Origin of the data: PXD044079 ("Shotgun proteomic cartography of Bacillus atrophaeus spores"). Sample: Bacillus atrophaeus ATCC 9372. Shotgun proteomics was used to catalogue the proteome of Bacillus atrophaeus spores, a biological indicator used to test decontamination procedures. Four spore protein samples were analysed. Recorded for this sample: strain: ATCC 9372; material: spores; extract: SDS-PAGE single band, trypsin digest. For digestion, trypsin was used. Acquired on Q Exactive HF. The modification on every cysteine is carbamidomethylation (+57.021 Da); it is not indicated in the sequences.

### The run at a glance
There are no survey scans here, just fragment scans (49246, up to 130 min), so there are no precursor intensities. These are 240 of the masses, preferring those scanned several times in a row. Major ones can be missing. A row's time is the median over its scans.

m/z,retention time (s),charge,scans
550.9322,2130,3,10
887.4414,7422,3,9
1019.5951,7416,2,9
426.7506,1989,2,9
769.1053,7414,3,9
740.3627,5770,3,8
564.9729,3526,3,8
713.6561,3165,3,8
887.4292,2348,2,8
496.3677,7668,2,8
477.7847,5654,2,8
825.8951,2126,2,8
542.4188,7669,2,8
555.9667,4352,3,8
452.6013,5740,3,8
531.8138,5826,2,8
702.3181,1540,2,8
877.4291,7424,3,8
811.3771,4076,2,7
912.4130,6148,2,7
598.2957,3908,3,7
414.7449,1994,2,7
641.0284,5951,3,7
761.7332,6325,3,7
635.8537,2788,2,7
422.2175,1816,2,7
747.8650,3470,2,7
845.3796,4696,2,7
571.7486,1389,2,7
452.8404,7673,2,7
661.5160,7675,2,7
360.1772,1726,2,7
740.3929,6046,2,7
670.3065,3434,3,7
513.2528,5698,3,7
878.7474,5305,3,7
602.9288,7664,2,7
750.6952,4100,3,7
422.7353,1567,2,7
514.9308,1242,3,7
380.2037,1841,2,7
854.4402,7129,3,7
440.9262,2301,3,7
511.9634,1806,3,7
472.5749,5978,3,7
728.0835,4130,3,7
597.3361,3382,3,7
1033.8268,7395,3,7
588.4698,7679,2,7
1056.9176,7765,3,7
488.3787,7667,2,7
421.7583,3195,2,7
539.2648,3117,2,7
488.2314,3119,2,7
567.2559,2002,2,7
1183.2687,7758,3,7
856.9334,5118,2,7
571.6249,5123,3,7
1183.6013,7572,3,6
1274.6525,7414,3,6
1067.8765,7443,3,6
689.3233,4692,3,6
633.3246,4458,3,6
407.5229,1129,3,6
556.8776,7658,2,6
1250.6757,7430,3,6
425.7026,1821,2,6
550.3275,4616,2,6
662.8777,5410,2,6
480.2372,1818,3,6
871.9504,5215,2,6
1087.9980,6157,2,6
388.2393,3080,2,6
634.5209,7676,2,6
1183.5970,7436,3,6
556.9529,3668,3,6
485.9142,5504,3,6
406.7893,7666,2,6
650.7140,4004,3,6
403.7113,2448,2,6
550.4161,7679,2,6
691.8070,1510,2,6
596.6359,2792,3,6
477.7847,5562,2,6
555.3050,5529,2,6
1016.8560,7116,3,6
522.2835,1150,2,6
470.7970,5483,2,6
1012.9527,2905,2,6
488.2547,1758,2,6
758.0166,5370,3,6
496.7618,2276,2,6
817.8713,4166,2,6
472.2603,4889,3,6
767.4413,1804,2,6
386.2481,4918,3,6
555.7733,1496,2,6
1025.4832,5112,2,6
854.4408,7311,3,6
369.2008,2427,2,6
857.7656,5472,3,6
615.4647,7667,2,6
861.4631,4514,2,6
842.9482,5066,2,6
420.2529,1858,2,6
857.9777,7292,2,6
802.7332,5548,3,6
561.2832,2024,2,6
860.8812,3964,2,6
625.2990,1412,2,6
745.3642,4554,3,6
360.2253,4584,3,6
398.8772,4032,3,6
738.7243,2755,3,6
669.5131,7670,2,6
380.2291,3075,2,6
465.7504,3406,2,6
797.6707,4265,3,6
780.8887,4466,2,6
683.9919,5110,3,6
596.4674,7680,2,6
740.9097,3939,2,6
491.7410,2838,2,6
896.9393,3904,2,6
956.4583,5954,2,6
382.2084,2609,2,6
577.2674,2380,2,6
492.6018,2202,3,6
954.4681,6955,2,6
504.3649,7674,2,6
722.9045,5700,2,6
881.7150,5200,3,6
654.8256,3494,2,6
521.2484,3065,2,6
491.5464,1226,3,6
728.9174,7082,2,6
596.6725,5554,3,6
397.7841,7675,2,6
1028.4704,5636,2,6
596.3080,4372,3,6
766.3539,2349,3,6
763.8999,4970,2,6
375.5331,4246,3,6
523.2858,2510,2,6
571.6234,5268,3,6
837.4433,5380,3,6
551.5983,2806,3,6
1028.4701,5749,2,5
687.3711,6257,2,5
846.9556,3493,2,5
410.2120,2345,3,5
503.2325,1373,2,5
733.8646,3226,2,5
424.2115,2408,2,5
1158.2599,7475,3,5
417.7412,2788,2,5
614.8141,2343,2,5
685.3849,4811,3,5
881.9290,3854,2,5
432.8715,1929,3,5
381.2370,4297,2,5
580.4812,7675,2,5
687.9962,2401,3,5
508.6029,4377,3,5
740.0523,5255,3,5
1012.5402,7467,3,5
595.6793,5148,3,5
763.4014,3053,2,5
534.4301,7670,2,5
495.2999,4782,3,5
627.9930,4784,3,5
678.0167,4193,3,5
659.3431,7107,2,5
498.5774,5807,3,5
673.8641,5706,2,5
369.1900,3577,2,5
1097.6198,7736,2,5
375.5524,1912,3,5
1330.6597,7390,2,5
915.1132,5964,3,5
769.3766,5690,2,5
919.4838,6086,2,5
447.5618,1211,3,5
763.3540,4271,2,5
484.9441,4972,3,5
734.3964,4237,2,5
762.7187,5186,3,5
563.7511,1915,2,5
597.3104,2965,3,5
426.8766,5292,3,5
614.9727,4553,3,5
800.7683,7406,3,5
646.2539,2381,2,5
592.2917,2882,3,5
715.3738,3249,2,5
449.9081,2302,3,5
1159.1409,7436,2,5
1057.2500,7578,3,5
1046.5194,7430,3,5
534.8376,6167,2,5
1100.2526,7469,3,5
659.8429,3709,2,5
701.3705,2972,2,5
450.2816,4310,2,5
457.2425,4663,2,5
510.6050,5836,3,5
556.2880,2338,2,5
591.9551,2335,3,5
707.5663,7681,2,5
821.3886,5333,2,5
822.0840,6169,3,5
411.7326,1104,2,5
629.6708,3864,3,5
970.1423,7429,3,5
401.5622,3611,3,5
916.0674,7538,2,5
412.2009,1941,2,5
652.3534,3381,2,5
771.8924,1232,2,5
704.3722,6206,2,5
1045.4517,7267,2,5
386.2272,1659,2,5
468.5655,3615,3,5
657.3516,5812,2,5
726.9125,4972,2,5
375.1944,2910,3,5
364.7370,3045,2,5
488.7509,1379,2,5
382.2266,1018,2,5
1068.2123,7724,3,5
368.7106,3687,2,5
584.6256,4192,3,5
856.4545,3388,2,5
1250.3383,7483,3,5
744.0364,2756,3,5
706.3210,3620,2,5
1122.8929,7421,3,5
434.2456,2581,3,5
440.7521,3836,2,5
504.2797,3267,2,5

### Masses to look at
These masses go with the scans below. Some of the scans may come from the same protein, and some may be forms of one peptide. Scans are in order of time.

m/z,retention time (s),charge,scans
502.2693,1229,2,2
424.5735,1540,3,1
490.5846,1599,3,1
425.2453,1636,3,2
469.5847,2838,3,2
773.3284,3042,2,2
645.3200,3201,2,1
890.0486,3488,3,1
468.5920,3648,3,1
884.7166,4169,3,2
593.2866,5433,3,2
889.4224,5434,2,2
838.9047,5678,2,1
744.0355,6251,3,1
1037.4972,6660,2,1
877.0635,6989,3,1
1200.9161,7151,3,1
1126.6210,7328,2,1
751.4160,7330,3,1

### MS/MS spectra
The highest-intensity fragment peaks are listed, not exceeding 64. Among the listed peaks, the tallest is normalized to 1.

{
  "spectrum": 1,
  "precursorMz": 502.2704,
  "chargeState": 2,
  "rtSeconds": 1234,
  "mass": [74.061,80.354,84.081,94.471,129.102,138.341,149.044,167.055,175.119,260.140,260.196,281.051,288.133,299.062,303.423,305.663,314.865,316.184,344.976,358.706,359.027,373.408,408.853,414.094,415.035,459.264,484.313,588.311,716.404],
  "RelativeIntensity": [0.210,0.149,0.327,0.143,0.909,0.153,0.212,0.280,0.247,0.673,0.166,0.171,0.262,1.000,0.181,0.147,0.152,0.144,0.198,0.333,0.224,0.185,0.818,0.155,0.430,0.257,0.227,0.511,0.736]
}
Fragment annotation: 716.404 -> y6; 260.140 -> a2; 588.311 -> y5; 358.706 -> y6++; 84.081 -> Imm-K-NH3; 288.133 -> b2; 459.264 -> y4; 175.119 -> y1; 74.061 -> a1
Sequence: TWKEQGVR, secure
From: Lyase (BATR1942_08790, A0ABM5LXT6)

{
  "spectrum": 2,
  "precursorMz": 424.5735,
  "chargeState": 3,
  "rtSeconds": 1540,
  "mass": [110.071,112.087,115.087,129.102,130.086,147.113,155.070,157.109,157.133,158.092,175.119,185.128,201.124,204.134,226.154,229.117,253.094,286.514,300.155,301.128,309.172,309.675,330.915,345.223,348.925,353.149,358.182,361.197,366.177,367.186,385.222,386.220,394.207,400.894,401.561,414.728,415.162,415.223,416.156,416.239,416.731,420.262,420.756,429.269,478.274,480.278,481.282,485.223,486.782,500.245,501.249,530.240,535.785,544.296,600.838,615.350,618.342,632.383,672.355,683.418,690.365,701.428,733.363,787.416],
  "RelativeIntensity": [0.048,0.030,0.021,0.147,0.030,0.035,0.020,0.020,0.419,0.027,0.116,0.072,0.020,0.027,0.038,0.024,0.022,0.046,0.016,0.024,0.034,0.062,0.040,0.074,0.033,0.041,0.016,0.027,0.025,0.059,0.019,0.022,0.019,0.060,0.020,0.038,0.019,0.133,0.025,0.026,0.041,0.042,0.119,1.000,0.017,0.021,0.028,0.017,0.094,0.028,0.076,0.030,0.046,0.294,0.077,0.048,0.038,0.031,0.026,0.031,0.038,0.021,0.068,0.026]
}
Fragment annotation: 429.269 -> y7++; 157.133 -> a2; 544.296 -> y9++; 420.756 -> y7-NH3++; 175.119 -> y1; 486.782 -> y8++; 600.838 -> y10++; 185.128 -> b2; 400.894 -> y10+++; 535.785 -> y9-NH3++; 420.262 -> y7-H2O++; 226.154 -> int(PK); 683.418 -> int(PKTSIR); 632.383 -> y5; 112.087 -> Imm-R-NH3; 158.092 -> y1-NH3; 229.117 -> int(LD); 201.124 -> int(SI); 157.109 -> y1-H2O; 478.274 -> y8-NH3++; 300.155 -> b3
Sequence: ALDDPKTSIRR, secure
From: Lyase (BATR1942_08790, A0ABM5LXT6)

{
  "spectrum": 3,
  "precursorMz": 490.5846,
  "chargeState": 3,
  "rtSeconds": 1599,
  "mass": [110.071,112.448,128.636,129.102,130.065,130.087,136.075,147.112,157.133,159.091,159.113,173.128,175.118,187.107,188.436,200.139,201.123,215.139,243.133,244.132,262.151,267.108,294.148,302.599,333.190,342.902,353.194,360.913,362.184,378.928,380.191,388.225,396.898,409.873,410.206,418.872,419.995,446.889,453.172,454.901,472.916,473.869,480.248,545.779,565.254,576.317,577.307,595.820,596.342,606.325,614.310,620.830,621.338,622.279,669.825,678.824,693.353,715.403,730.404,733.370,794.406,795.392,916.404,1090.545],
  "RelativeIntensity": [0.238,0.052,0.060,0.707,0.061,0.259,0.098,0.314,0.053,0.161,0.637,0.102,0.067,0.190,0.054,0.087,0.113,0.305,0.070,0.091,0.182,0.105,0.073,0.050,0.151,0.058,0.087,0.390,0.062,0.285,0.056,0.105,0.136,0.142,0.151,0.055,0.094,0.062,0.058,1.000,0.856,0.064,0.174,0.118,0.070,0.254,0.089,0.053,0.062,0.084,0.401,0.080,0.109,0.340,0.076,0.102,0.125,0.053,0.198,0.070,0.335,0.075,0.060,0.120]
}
Fragment annotation: 129.102 -> y1-H2O; 614.310 -> y11++; 147.112 -> y1; 215.139 -> a2; 130.087 -> y1-NH3; 576.317 -> y5; 110.071 -> Imm-H; 159.091 -> Imm-W; 410.206 -> y11+++ M+1; 333.190 -> y2; 409.873 -> y11+++; 1090.545 -> y10; 545.779 -> y10++; 388.225 -> y7++; 678.824 -> y12++; 669.825 -> y12-H2O++; 243.133 -> b2; 362.184 -> b3-H2O; 453.172 -> int(EHGE); 380.191 -> b3
Sequence: IEHGEEAKGSVWK, secure
From: Lyase (BATR1942_08790, A0ABM5LXT6)

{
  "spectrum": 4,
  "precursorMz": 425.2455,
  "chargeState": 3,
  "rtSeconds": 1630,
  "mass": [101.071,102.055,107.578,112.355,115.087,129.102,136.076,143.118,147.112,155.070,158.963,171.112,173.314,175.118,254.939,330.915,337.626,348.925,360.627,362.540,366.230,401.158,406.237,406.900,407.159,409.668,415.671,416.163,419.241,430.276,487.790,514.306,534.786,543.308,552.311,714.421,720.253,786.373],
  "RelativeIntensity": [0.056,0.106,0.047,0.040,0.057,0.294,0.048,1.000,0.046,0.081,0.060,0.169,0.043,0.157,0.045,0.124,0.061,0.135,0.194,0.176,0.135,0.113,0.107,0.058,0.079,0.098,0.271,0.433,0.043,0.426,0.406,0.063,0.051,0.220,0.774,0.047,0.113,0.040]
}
Fragment annotation: 143.118 -> a2; 552.311 -> y9++; 430.276 -> y7++; 487.790 -> y8++; 543.308 -> y9-H2O++; 171.112 -> b2; 175.118 -> y1; 366.230 -> y6++; 406.237 -> y10+++; 102.055 -> Imm-E; 514.306 -> y4-NH3; 714.421 -> y6-NH3; 419.241 -> p-H2O+++
Sequence: GLEDKTVTVRR, secure
From: Lyase (BATR1942_08790, A0ABM5LXT6)

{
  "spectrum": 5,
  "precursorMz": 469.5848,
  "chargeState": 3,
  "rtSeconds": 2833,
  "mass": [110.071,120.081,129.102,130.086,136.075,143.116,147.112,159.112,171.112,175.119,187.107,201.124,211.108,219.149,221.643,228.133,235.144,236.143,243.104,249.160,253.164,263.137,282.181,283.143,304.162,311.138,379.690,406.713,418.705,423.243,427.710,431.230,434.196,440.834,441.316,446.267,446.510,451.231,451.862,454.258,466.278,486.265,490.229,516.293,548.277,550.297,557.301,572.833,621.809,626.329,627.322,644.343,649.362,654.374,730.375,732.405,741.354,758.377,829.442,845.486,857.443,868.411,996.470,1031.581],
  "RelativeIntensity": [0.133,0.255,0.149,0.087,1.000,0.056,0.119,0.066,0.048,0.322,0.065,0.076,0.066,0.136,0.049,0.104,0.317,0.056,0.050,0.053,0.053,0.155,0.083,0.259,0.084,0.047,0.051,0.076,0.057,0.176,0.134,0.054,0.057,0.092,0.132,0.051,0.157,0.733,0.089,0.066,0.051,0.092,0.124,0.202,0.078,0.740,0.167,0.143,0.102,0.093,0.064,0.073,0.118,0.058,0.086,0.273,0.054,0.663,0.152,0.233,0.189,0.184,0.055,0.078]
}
Fragment annotation: 550.297 -> y4; 451.231 -> y3; 758.377 -> b7; 175.119 -> y1; 120.081 -> Imm-F; 857.443 -> b8; 557.301 -> b5; 649.362 -> y5; 626.329 -> b6-H2O; 486.265 -> b4; 304.162 -> y2; 644.343 -> b6; 434.196 -> y3-NH3; 741.354 -> b7-NH3; 253.164 -> b2-NH3; 379.690 -> b7++
Sequence: LRSEASNVVFER, secure
From: Lyase (BATR1942_08790, A0ABM5LXT6)

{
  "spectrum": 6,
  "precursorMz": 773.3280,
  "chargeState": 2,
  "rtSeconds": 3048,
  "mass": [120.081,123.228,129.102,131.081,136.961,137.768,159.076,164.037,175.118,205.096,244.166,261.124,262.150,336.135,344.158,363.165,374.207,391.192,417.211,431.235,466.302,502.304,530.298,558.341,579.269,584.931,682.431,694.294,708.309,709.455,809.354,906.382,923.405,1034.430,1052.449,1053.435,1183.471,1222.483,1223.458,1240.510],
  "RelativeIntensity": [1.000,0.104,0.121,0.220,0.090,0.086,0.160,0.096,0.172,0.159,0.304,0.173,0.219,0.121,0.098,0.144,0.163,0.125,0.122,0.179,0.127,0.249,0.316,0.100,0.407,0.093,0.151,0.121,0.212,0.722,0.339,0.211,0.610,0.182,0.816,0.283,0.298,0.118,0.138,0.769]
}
Fragment annotation: 120.081 -> Imm-F; 1052.449 -> y9; 1240.510 -> y11; 923.405 -> y8; 579.269 -> y5; 809.354 -> y7; 1183.471 -> y10; 131.081 -> a2; 262.150 -> y2; 708.309 -> y6; 906.382 -> y8-NH3; 1034.430 -> y9-H2O; 175.118 -> y1; 159.076 -> b2; 205.096 -> int(FG); 363.165 -> b4; 391.192 -> y3; 336.135 -> int(FGM); 694.294 -> y12++; 1222.483 -> y11-H2O
Sequence: SAFGMENTESTESR, secure
From: Lyase (BATR1942_08790, A0ABM5LXT6)

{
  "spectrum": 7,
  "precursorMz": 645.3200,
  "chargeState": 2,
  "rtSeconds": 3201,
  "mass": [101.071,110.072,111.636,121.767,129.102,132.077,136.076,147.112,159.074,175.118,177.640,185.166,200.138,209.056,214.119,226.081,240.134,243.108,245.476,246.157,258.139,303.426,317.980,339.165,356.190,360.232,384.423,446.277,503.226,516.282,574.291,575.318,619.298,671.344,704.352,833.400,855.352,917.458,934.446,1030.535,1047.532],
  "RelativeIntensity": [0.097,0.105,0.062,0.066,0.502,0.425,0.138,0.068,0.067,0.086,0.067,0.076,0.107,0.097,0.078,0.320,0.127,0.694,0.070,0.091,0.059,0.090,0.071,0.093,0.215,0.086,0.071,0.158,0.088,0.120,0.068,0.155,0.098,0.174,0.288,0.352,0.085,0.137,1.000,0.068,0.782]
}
Fragment annotation: 934.446 -> y8; 1047.532 -> y9; 243.108 -> b2; 833.400 -> y7; 226.081 -> b2-NH3; 704.352 -> y6; 356.190 -> b3; 446.277 -> y4; 575.318 -> y5; 101.071 -> Imm-Q; 339.165 -> b3-NH3; 175.118 -> y1
Sequence: NQLTEEEALSR, secure
From: Dephospho-CoA kinase (coaE, A0ABM5LZP8)

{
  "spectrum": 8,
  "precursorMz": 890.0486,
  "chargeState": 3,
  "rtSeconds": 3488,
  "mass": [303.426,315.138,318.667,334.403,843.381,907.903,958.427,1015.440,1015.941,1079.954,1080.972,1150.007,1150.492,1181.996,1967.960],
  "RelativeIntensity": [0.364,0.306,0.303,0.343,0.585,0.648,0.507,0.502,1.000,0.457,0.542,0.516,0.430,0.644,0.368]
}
Fragment annotation: 1015.941 -> y18++ M+1; 907.903 -> y16++; 1181.996 -> y21++; 843.381 -> y15++; 958.427 -> y17++; 1015.440 -> y18++
Sequence: SAFGM[+15.9949]ENTESTESRSDQESFGEVK, probable
From: Lyase (BATR1942_08790, A0ABM5LXT6)

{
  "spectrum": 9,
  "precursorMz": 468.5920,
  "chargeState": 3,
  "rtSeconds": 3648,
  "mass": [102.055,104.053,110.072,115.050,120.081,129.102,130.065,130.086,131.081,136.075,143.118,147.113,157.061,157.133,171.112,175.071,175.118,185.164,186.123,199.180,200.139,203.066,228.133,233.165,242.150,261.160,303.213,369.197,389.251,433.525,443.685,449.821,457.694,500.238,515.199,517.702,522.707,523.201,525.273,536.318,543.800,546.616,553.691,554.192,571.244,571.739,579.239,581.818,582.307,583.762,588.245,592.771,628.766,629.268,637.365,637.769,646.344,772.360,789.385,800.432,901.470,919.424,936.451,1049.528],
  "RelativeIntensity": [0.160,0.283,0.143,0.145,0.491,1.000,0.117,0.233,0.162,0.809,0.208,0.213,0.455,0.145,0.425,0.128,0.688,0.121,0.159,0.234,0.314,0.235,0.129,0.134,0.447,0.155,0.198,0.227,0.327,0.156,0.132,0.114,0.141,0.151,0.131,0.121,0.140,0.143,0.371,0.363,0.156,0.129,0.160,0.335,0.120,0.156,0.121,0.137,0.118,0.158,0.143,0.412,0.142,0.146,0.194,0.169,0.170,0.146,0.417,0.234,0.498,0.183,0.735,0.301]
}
Fragment annotation: 936.451 -> y7; 175.118 -> y1; 120.081 -> Imm-F; 242.150 -> b3; 171.112 -> b2; 789.385 -> y6; 525.273 -> y8++; 1049.528 -> y8; 143.118 -> a2; 303.213 -> y2; 919.424 -> y7-NH3; 102.055 -> Imm-E; 772.360 -> y6-NH3; 581.818 -> y9++
Sequence: LGAIIFNNEEKR, secure
From: Dephospho-CoA kinase (coaE, A0ABM5LZP8)
Likely interfering peptide: SDDGKTYTFTIR [z=3] - 203.066 -> b2; 389.251 -> y3; 536.318 -> y4; 637.365 -> y5; 800.432 -> y6; 901.470 -> y7

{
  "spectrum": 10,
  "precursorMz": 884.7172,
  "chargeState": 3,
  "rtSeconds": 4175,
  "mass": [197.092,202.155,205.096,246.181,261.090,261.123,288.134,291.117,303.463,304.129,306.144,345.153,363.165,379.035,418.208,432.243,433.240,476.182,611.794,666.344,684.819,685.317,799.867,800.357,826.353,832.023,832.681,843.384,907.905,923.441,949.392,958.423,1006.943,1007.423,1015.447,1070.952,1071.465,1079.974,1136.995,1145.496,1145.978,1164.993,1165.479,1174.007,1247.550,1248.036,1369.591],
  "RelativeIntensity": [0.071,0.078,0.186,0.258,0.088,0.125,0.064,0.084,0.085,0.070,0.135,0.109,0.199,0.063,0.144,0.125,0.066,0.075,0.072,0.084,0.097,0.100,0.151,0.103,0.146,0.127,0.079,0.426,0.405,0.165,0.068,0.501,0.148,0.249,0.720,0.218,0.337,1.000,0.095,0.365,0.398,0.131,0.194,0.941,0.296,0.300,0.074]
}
Compared with scan 8, this peptide measures about 15.99 Da lighter. The peaks in common include that scan's y15++, y16++, y17++ and y18++. Shifted by that mass, divided by the ion's charge: scan 8's y21++ to 1174.007.
Fragment annotation: 1079.974 -> y19++; 1174.007 -> y21++; 1015.447 -> y18++; 958.423 -> y17++; 843.384 -> y15++; 907.905 -> y16++; 1145.496 -> y20++; 1071.465 -> y19-NH3++; 1247.550 -> y22++; 246.181 -> y2; 1070.952 -> y19-H2O++; 363.165 -> b4; 1165.479 -> y21-NH3++; 205.096 -> int(FG); 923.441 -> y8; 799.867 -> y14++; 1006.943 -> y18-NH3++; 306.144 -> b3; 1164.993 -> y21-H2O++; 832.023 -> y22+++; 432.243 -> y4; 345.153 -> b4-H2O; 685.317 -> y12++ M+1; 684.819 -> y12++; 261.090 -> int(ME); 666.344 -> y6; 476.182 -> int(MENT); 288.134 -> b3-H2O
Sequence: SAFGMENTESTESRSDQESFGEVK, secure
From: Lyase (BATR1942_08790, A0ABM5LXT6)

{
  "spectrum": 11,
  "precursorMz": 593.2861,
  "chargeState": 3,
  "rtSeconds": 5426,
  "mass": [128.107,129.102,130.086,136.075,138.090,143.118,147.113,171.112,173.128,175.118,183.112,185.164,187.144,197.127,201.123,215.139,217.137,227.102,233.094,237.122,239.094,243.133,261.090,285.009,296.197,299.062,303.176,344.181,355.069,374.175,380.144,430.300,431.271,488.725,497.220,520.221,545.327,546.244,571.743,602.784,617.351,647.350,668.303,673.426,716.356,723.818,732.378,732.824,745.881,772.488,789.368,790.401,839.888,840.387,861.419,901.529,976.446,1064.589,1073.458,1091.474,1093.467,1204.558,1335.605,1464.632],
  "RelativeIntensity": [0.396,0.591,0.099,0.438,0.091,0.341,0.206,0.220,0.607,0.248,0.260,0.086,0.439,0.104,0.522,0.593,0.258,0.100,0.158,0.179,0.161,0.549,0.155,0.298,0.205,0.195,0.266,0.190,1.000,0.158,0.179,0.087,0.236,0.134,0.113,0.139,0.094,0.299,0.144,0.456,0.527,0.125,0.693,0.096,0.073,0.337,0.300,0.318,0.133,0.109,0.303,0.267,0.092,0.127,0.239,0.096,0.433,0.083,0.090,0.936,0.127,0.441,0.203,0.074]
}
Fragment annotation: 1091.474 -> y8; 668.303 -> y10++; 173.128 -> a2; 215.139 -> int(TL); 243.133 -> int(LE); 617.351 -> y4; 201.123 -> b2; 602.784 -> y9++; 1204.558 -> y9; 187.144 -> int(TL-CO); 976.446 -> y7; 723.818 -> y11-H2O++; 732.824 -> y11++; 789.368 -> y12++; 732.378 -> y5; 546.244 -> y8++; 303.176 -> y2; 183.112 -> b2-H2O; 175.118 -> y1; 861.419 -> y6; 431.271 -> y3; 296.197 -> b3-H2O; 1335.605 -> y10; 344.181 -> int(TLE); 374.175 -> int(LEM); 233.094 -> int(EM-CO); 261.090 -> int(EM); 488.725 -> y7++; 840.387 -> y13++ M+1; 197.127 -> int(TL-H2O); 839.888 -> y13++; 1073.458 -> y8-H2O; 1464.632 -> y11
Sequence: VTLEMLDDEDWKQR, secure
From: Lyase (BATR1942_08790, A0ABM5LXT6)

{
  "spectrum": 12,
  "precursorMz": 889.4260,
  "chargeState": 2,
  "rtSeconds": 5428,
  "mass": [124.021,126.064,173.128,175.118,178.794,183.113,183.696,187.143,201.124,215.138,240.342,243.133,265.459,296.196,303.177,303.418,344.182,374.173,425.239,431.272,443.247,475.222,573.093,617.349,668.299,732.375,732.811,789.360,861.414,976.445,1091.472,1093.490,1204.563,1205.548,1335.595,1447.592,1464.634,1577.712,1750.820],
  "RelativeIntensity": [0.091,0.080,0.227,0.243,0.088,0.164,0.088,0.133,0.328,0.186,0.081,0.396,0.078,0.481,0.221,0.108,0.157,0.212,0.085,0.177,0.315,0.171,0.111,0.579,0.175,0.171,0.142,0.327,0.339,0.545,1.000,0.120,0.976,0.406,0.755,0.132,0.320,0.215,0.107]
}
Same neutral mass as scan 11, in a different charge state and at about the same time. The peaks in common include that scan's y7, y8, y9, y10, y10++, y11, y11++ and y12++.
Fragment annotation: 1091.472 -> y8; 1204.563 -> y9; 1335.595 -> y10; 617.349 -> y4; 976.445 -> y7; 296.196 -> b3-H2O; 243.133 -> int(LE); 861.414 -> y6; 201.124 -> b2; 789.360 -> y12++; 1464.634 -> y11; 443.247 -> b4; 175.118 -> y1; 173.128 -> a2; 303.177 -> y2; 1577.712 -> y12; 374.173 -> int(LEM); 215.138 -> int(TL); 431.272 -> y3; 668.299 -> y10++; 475.222 -> int(TLEM); 732.375 -> y5; 183.113 -> b2-H2O; 344.182 -> int(TLE); 732.811 -> y11++; 187.143 -> int(TL-CO); 1447.592 -> y11-NH3; 425.239 -> b4-H2O
Sequence: VTLEMLDDEDWKQR, secure
From: Lyase (BATR1942_08790, A0ABM5LXT6)

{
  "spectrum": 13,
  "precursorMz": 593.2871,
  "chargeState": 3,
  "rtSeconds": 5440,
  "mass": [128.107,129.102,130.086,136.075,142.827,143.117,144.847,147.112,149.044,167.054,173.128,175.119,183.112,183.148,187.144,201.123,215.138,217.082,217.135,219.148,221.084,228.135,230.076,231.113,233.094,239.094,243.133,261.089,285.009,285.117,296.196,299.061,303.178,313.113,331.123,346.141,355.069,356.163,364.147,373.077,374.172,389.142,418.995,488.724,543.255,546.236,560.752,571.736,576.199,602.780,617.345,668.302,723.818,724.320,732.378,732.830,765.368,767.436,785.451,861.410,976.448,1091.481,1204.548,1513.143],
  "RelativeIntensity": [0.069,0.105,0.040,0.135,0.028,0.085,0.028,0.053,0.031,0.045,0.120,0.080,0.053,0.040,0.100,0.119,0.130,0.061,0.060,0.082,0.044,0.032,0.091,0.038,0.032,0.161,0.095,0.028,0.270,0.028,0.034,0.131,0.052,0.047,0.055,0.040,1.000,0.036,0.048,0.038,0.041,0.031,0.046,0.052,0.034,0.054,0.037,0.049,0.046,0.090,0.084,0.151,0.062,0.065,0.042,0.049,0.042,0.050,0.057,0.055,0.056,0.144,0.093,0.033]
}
The same neutral mass as scan 12, in a different charge state and at about the same time. Shared peaks include that scan's y2, y4, y5, y6, y7, y8, y9 and y10++.
Fragment annotation: 668.302 -> y10++; 1091.481 -> y8; 173.128 -> a2; 201.123 -> b2; 1204.548 -> y9; 602.780 -> y9++; 617.345 -> y4; 175.119 -> y1; 724.320 -> y11-NH3++; 723.818 -> y11-H2O++; 976.448 -> y7; 861.410 -> y6; 546.236 -> y8++; 183.112 -> b2-H2O; 303.178 -> y2; 488.724 -> y7++; 732.830 -> y11++; 732.378 -> y5; 374.172 -> int(LEM); 356.163 -> int(LEM-H2O); 296.196 -> b3-H2O
Sequence: VTLEMLDDEDWKQR, secure
From: Lyase (BATR1942_08790, A0ABM5LXT6)

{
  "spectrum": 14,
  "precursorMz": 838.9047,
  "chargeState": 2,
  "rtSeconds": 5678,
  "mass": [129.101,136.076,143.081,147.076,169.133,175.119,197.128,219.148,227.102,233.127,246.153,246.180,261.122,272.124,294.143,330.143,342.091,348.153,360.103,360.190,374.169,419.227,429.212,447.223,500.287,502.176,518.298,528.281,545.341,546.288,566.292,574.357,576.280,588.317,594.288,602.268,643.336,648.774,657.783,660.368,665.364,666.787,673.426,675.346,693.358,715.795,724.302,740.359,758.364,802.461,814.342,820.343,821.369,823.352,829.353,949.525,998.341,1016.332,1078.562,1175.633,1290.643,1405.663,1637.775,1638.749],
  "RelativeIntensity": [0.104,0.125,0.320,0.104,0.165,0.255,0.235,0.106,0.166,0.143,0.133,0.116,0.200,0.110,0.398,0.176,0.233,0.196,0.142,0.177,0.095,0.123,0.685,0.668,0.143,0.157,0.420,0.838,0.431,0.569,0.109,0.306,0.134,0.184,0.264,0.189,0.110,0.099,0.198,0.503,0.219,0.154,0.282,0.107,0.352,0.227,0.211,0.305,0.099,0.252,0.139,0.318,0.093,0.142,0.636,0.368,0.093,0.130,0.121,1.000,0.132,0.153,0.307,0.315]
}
Fragment annotation: 1175.633 -> y10; 949.525 -> y8; 143.081 -> b2; 574.357 -> y5; 673.426 -> y6; 802.461 -> y7; 342.091 -> int(EDD-H2O); 588.317 -> y10++; 502.176 -> b5; 1405.663 -> y12; 360.103 -> int(EDD); 1290.643 -> y11; 1078.562 -> y9; 246.180 -> y2; 272.124 -> b3; 129.101 -> y1-H2O; 374.169 -> int(PEF)
Sequence: AAEDDPEFEVSLQVK, secure
From: Lyase (BATR1942_08790, A0ABM5LXT6)

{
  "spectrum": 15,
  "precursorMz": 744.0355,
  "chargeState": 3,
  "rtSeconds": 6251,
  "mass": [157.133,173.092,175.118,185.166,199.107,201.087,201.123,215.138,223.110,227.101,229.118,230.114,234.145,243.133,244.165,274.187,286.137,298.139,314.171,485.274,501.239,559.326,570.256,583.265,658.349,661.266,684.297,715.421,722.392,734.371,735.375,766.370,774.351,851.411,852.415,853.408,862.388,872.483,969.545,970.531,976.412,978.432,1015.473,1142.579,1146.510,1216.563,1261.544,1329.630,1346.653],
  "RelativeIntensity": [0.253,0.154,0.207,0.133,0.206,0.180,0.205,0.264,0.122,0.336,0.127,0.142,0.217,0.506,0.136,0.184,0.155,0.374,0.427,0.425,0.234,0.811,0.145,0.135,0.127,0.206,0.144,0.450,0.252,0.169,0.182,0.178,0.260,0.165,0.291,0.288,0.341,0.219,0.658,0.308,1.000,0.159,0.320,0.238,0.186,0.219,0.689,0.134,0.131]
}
Fragment annotation: 976.412 -> b9; 559.326 -> y5; 1261.544 -> b12; 969.545 -> y9; 314.171 -> int(EAI); 485.274 -> y9++; 298.139 -> int(PEA); 774.351 -> b7; 501.239 -> b5; 872.483 -> y8; 661.266 -> b6; 1146.510 -> b11; 286.137 -> int(DIG); 230.114 -> int(TAG)
Sequence: RTAGDCLSDIGDPEAIPAMIK, probable
From: Lyase (BATR1942_08790, A0ABM5LXT6)

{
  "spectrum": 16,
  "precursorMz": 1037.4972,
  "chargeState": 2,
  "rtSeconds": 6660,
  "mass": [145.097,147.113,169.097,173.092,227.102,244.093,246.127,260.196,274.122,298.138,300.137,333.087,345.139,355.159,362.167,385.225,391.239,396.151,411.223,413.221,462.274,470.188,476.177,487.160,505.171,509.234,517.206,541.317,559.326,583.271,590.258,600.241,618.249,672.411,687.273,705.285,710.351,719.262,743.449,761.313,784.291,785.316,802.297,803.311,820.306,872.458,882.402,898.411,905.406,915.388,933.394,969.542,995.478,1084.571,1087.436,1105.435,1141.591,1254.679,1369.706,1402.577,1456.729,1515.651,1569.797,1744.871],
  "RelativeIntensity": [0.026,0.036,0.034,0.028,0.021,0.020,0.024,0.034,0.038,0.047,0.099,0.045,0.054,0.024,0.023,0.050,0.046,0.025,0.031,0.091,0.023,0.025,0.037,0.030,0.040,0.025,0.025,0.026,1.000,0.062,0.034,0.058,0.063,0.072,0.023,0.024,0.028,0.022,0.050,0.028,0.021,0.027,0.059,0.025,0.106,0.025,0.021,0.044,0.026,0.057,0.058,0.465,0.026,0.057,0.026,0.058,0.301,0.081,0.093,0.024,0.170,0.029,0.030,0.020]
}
Relative to scan 15, the neutral mass is about 156.10 Da lighter. Recurring here: scan 15's y5 and y9. Shifted by that mass: scan 15's b5 to 345.139 (b4 here), b6 to 505.171 (b5 here), b7 to 618.249 (b6 here), b9 to 820.306 (b8 here), b12 to 1105.435 (b11 here).
Fragment annotation: 559.326 -> y5; 969.542 -> y9; 1141.591 -> y11; 1456.729 -> y14; 820.306 -> b8; 300.137 -> int(PAM); 1369.706 -> y13; 413.221 -> int(IPAM); 1254.679 -> y12; 672.411 -> y6; 618.249 -> b6; 802.297 -> b8-H2O; 933.394 -> b9; 1105.435 -> b11; 600.241 -> b6-H2O; 1084.571 -> y10; 915.388 -> b9-H2O; 345.139 -> b4; 743.449 -> y7; 298.138 -> int(PEA); 391.239 -> y3; 333.087 -> int(GDC); 505.171 -> b5; 274.122 -> int(CL); 476.177 -> int(DCLS); 147.113 -> y1; 590.258 -> a6; 169.097 -> int(PA); 260.196 -> y2; 411.223 -> int(PEAI); 487.160 -> b5-H2O; 1569.797 -> y15; 1515.651 -> b15; 173.092 -> b2; 1087.436 -> b11-H2O; 145.097 -> a2; 905.406 -> a9; 246.127 -> int(CL-CO); 705.285 -> b7; 1402.577 -> b14; 462.274 -> y4; 687.273 -> b7-H2O; 227.102 -> int(PE); 244.093 -> int(AGD)
Sequence: TAGDCLSDIGDPEAIPAMIK, secure
From: Lyase (BATR1942_08790, A0ABM5LXT6)

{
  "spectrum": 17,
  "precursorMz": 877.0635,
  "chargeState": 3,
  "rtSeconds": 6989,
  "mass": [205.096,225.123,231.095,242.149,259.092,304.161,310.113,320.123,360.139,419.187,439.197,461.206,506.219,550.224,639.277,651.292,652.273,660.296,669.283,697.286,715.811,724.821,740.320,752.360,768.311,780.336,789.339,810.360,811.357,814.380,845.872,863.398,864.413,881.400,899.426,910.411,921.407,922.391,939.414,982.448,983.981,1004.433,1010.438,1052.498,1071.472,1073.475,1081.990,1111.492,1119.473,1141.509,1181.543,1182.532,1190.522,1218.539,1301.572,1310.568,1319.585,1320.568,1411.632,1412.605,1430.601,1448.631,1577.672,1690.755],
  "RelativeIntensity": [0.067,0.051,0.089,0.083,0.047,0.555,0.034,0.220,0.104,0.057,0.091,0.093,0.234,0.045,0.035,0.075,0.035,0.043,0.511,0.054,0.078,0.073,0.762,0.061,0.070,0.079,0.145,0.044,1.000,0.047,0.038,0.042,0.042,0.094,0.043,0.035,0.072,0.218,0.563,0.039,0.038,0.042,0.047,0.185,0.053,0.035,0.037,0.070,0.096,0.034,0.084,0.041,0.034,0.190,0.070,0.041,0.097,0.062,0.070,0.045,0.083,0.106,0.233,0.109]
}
Fragment annotation: 811.357 -> y7; 740.320 -> y6; 939.414 -> y8; 304.161 -> y2; 669.283 -> y5; 506.219 -> y4; 1577.672 -> b14; 320.123 -> b3; 922.391 -> y8-NH3; 1218.539 -> b11; 1052.498 -> y9; 789.339 -> b14++; 1690.755 -> b15; 1448.631 -> b13; 360.139 -> int(TEE); 1319.585 -> b12; 1119.473 -> b10; 461.206 -> y8-H2O++; 231.095 -> int(TE); 1181.543 -> y10; 242.149 -> int(LQ); 780.336 -> b14-H2O++; 715.811 -> b13-H2O++; 651.292 -> b12-H2O++; 724.821 -> b13++; 921.407 -> y8-H2O; 1301.572 -> b12-H2O; 1411.632 -> y12; 205.096 -> b2; 419.187 -> y3; 697.286 -> b6; 259.092 -> int(EE); 550.224 -> b5-H2O; 810.360 -> b7; 660.296 -> b12++; 1081.990 -> y19++; 910.411 -> y16++; 1073.475 -> y19-NH3++; 310.113 -> int(GHD)
Sequence: FGDFTEIGHDVTEELQAAYSDER, secure
From: Lyase (BATR1942_08790, A0ABM5LXT6)

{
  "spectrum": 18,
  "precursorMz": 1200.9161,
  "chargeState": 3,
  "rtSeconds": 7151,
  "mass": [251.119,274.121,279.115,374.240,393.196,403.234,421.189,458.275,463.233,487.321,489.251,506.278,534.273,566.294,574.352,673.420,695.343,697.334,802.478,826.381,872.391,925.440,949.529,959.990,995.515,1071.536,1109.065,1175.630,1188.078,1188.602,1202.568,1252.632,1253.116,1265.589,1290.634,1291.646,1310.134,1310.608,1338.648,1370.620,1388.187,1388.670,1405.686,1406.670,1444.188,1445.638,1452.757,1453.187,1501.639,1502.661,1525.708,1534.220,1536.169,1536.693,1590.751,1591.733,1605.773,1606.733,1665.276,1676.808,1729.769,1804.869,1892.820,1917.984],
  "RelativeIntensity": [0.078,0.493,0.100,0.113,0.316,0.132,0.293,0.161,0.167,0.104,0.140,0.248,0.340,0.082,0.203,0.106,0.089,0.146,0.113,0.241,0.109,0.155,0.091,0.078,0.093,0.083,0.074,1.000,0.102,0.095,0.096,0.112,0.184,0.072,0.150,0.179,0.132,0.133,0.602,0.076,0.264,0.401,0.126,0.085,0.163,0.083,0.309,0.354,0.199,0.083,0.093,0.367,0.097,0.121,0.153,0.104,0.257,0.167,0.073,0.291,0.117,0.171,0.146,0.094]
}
Compared with scan 14, the neutral mass is about 1923.93 Da heavier. Shared peaks include that scan's y5, y6, y7, y8, y10, y11 and y12.
Fragment annotation: 1175.630 -> y10; 1338.648 -> y25++; 274.121 -> b3; 1388.670 -> y12-NH3; 1534.220 -> y28++; 534.273 -> b5; 393.196 -> a4; 421.189 -> b4; 1676.808 -> y15; 1388.187 -> y26++; 1605.773 -> y14; 506.278 -> a5; 826.381 -> b7; 574.352 -> y5; 1291.646 -> y11 M+1; 1804.869 -> y16; 463.233 -> int(AMFL); 1444.188 -> y27-NH3++; 925.440 -> b8; 1590.751 -> y29++; 1290.634 -> y11; 697.334 -> b6; 1310.134 -> y24++; 1405.686 -> y12; 802.478 -> y7; 374.240 -> y3; 1252.632 -> y23++; 673.420 -> y6; 487.321 -> y4; 279.115 -> int(MF); 1917.984 -> y17; 1525.708 -> y28-NH3++; 949.529 -> y8; 251.119 -> int(MF-CO); 1109.065 -> y20++
Sequence: AAMFLYEVGDESAVEALKAAEDDPEFEVSLQVK, secure
From: Lyase (BATR1942_08790, A0ABM5LXT6)

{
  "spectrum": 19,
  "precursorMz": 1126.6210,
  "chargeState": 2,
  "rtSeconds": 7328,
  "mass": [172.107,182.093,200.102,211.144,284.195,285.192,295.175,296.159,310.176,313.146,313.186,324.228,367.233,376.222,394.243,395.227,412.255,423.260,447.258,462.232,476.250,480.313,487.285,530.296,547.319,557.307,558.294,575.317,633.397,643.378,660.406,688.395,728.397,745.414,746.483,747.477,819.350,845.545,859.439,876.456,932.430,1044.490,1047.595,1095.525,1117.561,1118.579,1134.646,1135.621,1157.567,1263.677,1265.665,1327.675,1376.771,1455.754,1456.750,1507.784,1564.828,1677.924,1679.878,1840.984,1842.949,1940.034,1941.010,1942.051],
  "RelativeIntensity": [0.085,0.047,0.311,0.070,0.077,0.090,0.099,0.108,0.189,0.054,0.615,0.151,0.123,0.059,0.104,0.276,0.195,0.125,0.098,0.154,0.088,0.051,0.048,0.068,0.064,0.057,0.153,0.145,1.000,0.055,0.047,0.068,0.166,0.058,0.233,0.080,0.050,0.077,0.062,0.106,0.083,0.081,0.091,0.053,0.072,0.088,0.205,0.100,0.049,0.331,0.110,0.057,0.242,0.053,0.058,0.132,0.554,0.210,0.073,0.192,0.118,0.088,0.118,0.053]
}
Fragment annotation: 633.397 -> y5; 313.186 -> b3; 1564.828 -> y14; 1263.677 -> y11; 200.102 -> b2; 395.227 -> b4-NH3; 1376.771 -> y12; 746.483 -> y6; 1677.924 -> y15; 1134.646 -> y10; 412.255 -> b4; 1840.984 -> y16; 310.176 -> y2; 728.397 -> b7-NH3; 558.294 -> b5-NH3; 324.228 -> int(LPL); 575.317 -> b5; 1507.784 -> y13; 423.260 -> y3; 296.159 -> b3-NH3; 876.456 -> b8; 394.243 -> b4-H2O; 295.175 -> b3-H2O; 447.258 -> int(AIVY); 1047.595 -> y9; 285.192 -> a3; 1118.579 -> b10; 1940.034 -> y17; 172.107 -> a2; 284.195 -> int(AIV); 845.545 -> y7; 211.144 -> int(LP); 688.395 -> b6; 547.319 -> a5; 859.439 -> b8-NH3; 376.222 -> int(IVY); 745.414 -> b7; 557.307 -> b5-H2O; 182.093 -> b2-H2O; 660.406 -> a6
Sequence: QAIVYLGMIESSDVLPLLYK, secure
From: Lyase (BATR1942_08790, A0ABM5LXT6)

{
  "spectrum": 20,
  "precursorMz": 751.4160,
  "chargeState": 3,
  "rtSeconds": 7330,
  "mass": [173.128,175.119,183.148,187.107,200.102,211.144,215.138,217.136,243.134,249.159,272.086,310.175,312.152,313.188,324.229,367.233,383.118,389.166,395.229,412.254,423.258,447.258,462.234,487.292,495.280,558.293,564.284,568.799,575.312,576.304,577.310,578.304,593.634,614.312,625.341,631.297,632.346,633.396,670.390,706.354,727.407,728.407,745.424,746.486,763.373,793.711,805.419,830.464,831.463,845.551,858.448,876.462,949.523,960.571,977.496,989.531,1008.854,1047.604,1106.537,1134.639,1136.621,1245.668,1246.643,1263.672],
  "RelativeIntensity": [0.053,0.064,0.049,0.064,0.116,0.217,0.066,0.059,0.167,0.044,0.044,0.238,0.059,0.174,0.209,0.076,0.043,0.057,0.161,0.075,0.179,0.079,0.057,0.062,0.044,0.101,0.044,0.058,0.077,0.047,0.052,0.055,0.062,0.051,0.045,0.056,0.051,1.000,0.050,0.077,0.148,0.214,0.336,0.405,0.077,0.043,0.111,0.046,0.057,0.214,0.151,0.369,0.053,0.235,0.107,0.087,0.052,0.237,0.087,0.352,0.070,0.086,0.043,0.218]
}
Same neutral mass as scan 19, in a different charge state and at about the same time. Recurring here: scan 19's y2, y3, y5, y6, y7, y9, y10 and y11.
Fragment annotation: 633.396 -> y5; 746.486 -> y6; 876.462 -> b8; 1134.639 -> y10; 745.424 -> b7; 310.175 -> y2; 1047.604 -> y9; 960.571 -> y8; 1263.672 -> y11; 211.144 -> int(LP); 845.551 -> y7; 728.407 -> b7-NH3; 324.229 -> int(LPL); 423.258 -> y3; 313.188 -> b3; 243.134 -> int(IE); 395.229 -> b4-NH3; 858.448 -> b8-H2O; 727.407 -> b7-H2O; 200.102 -> b2; 558.293 -> b5-NH3; 989.531 -> b9; 1245.668 -> y11-H2O; 447.258 -> int(AIVY); 575.312 -> b5; 412.254 -> b4; 215.138 -> int(IE-CO); 487.292 -> int(PLLY); 389.166 -> int(SSDV); 632.346 -> y11++; 670.390 -> b6-H2O; 183.148 -> int(LP-CO); 830.464 -> y15-H2O++; 1246.643 -> y11-NH3
Sequence: QAIVYLGMIESSDVLPLLYK, secure
From: Lyase (BATR1942_08790, A0ABM5LXT6)

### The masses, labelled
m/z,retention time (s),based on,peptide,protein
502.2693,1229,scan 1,TWKEQGVR,Lyase (A0ABM5LXT6)
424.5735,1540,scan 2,ALDDPKTSIRR,Lyase (A0ABM5LXT6)
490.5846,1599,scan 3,IEHGEEAKGSVWK,Lyase (A0ABM5LXT6)
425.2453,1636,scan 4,GLEDKTVTVRR,Lyase (A0ABM5LXT6)
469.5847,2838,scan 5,LRSEASNVVFER,Lyase (A0ABM5LXT6)
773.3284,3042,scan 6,SAFGMENTESTESR,Lyase (A0ABM5LXT6)
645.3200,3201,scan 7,NQLTEEEALSR,coaE
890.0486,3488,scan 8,SAFGM[+15.9949]ENTESTESRSDQESFGEVK,Lyase (A0ABM5LXT6)
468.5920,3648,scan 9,LGAIIFNNEEKR,coaE
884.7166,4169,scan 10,SAFGMENTESTESRSDQESFGEVK,Lyase (A0ABM5LXT6)
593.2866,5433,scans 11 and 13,VTLEMLDDEDWKQR,Lyase (A0ABM5LXT6)
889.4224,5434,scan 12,VTLEMLDDEDWKQR,Lyase (A0ABM5LXT6)
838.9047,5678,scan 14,AAEDDPEFEVSLQVK,Lyase (A0ABM5LXT6)
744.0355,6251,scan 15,RTAGDCLSDIGDPEAIPAMIK,Lyase (A0ABM5LXT6)
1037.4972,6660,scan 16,TAGDCLSDIGDPEAIPAMIK,Lyase (A0ABM5LXT6)
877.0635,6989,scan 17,FGDFTEIGHDVTEELQAAYSDER,Lyase (A0ABM5LXT6)
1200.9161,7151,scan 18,AAMFLYEVGDESAVEALKAAEDDPEFEVSLQVK,Lyase (A0ABM5LXT6)
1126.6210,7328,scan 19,QAIVYLGMIESSDVLPLLYK,Lyase (A0ABM5LXT6)
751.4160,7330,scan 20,QAIVYLGMIESSDVLPLLYK,Lyase (A0ABM5LXT6)

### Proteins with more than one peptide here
- Scans 1, 2, 3, 4, 5, 6, 8, 10, 11, 12, 13, 14, 15, 16, 17, 18, 19 and 20: 14 peptides of Lyase (BATR1942_08790, A0ABM5LXT6). These scans cover residues 81-104, 141-183, 209-222, 242-303, 316-348 and 354-366 of its 376 residues.
- Scans 7 and 9: 2 peptides of Dephospho-CoA kinase (coaE, A0ABM5LZP8). These scans cover residues 70-81 and 148-158 of its 197 residues.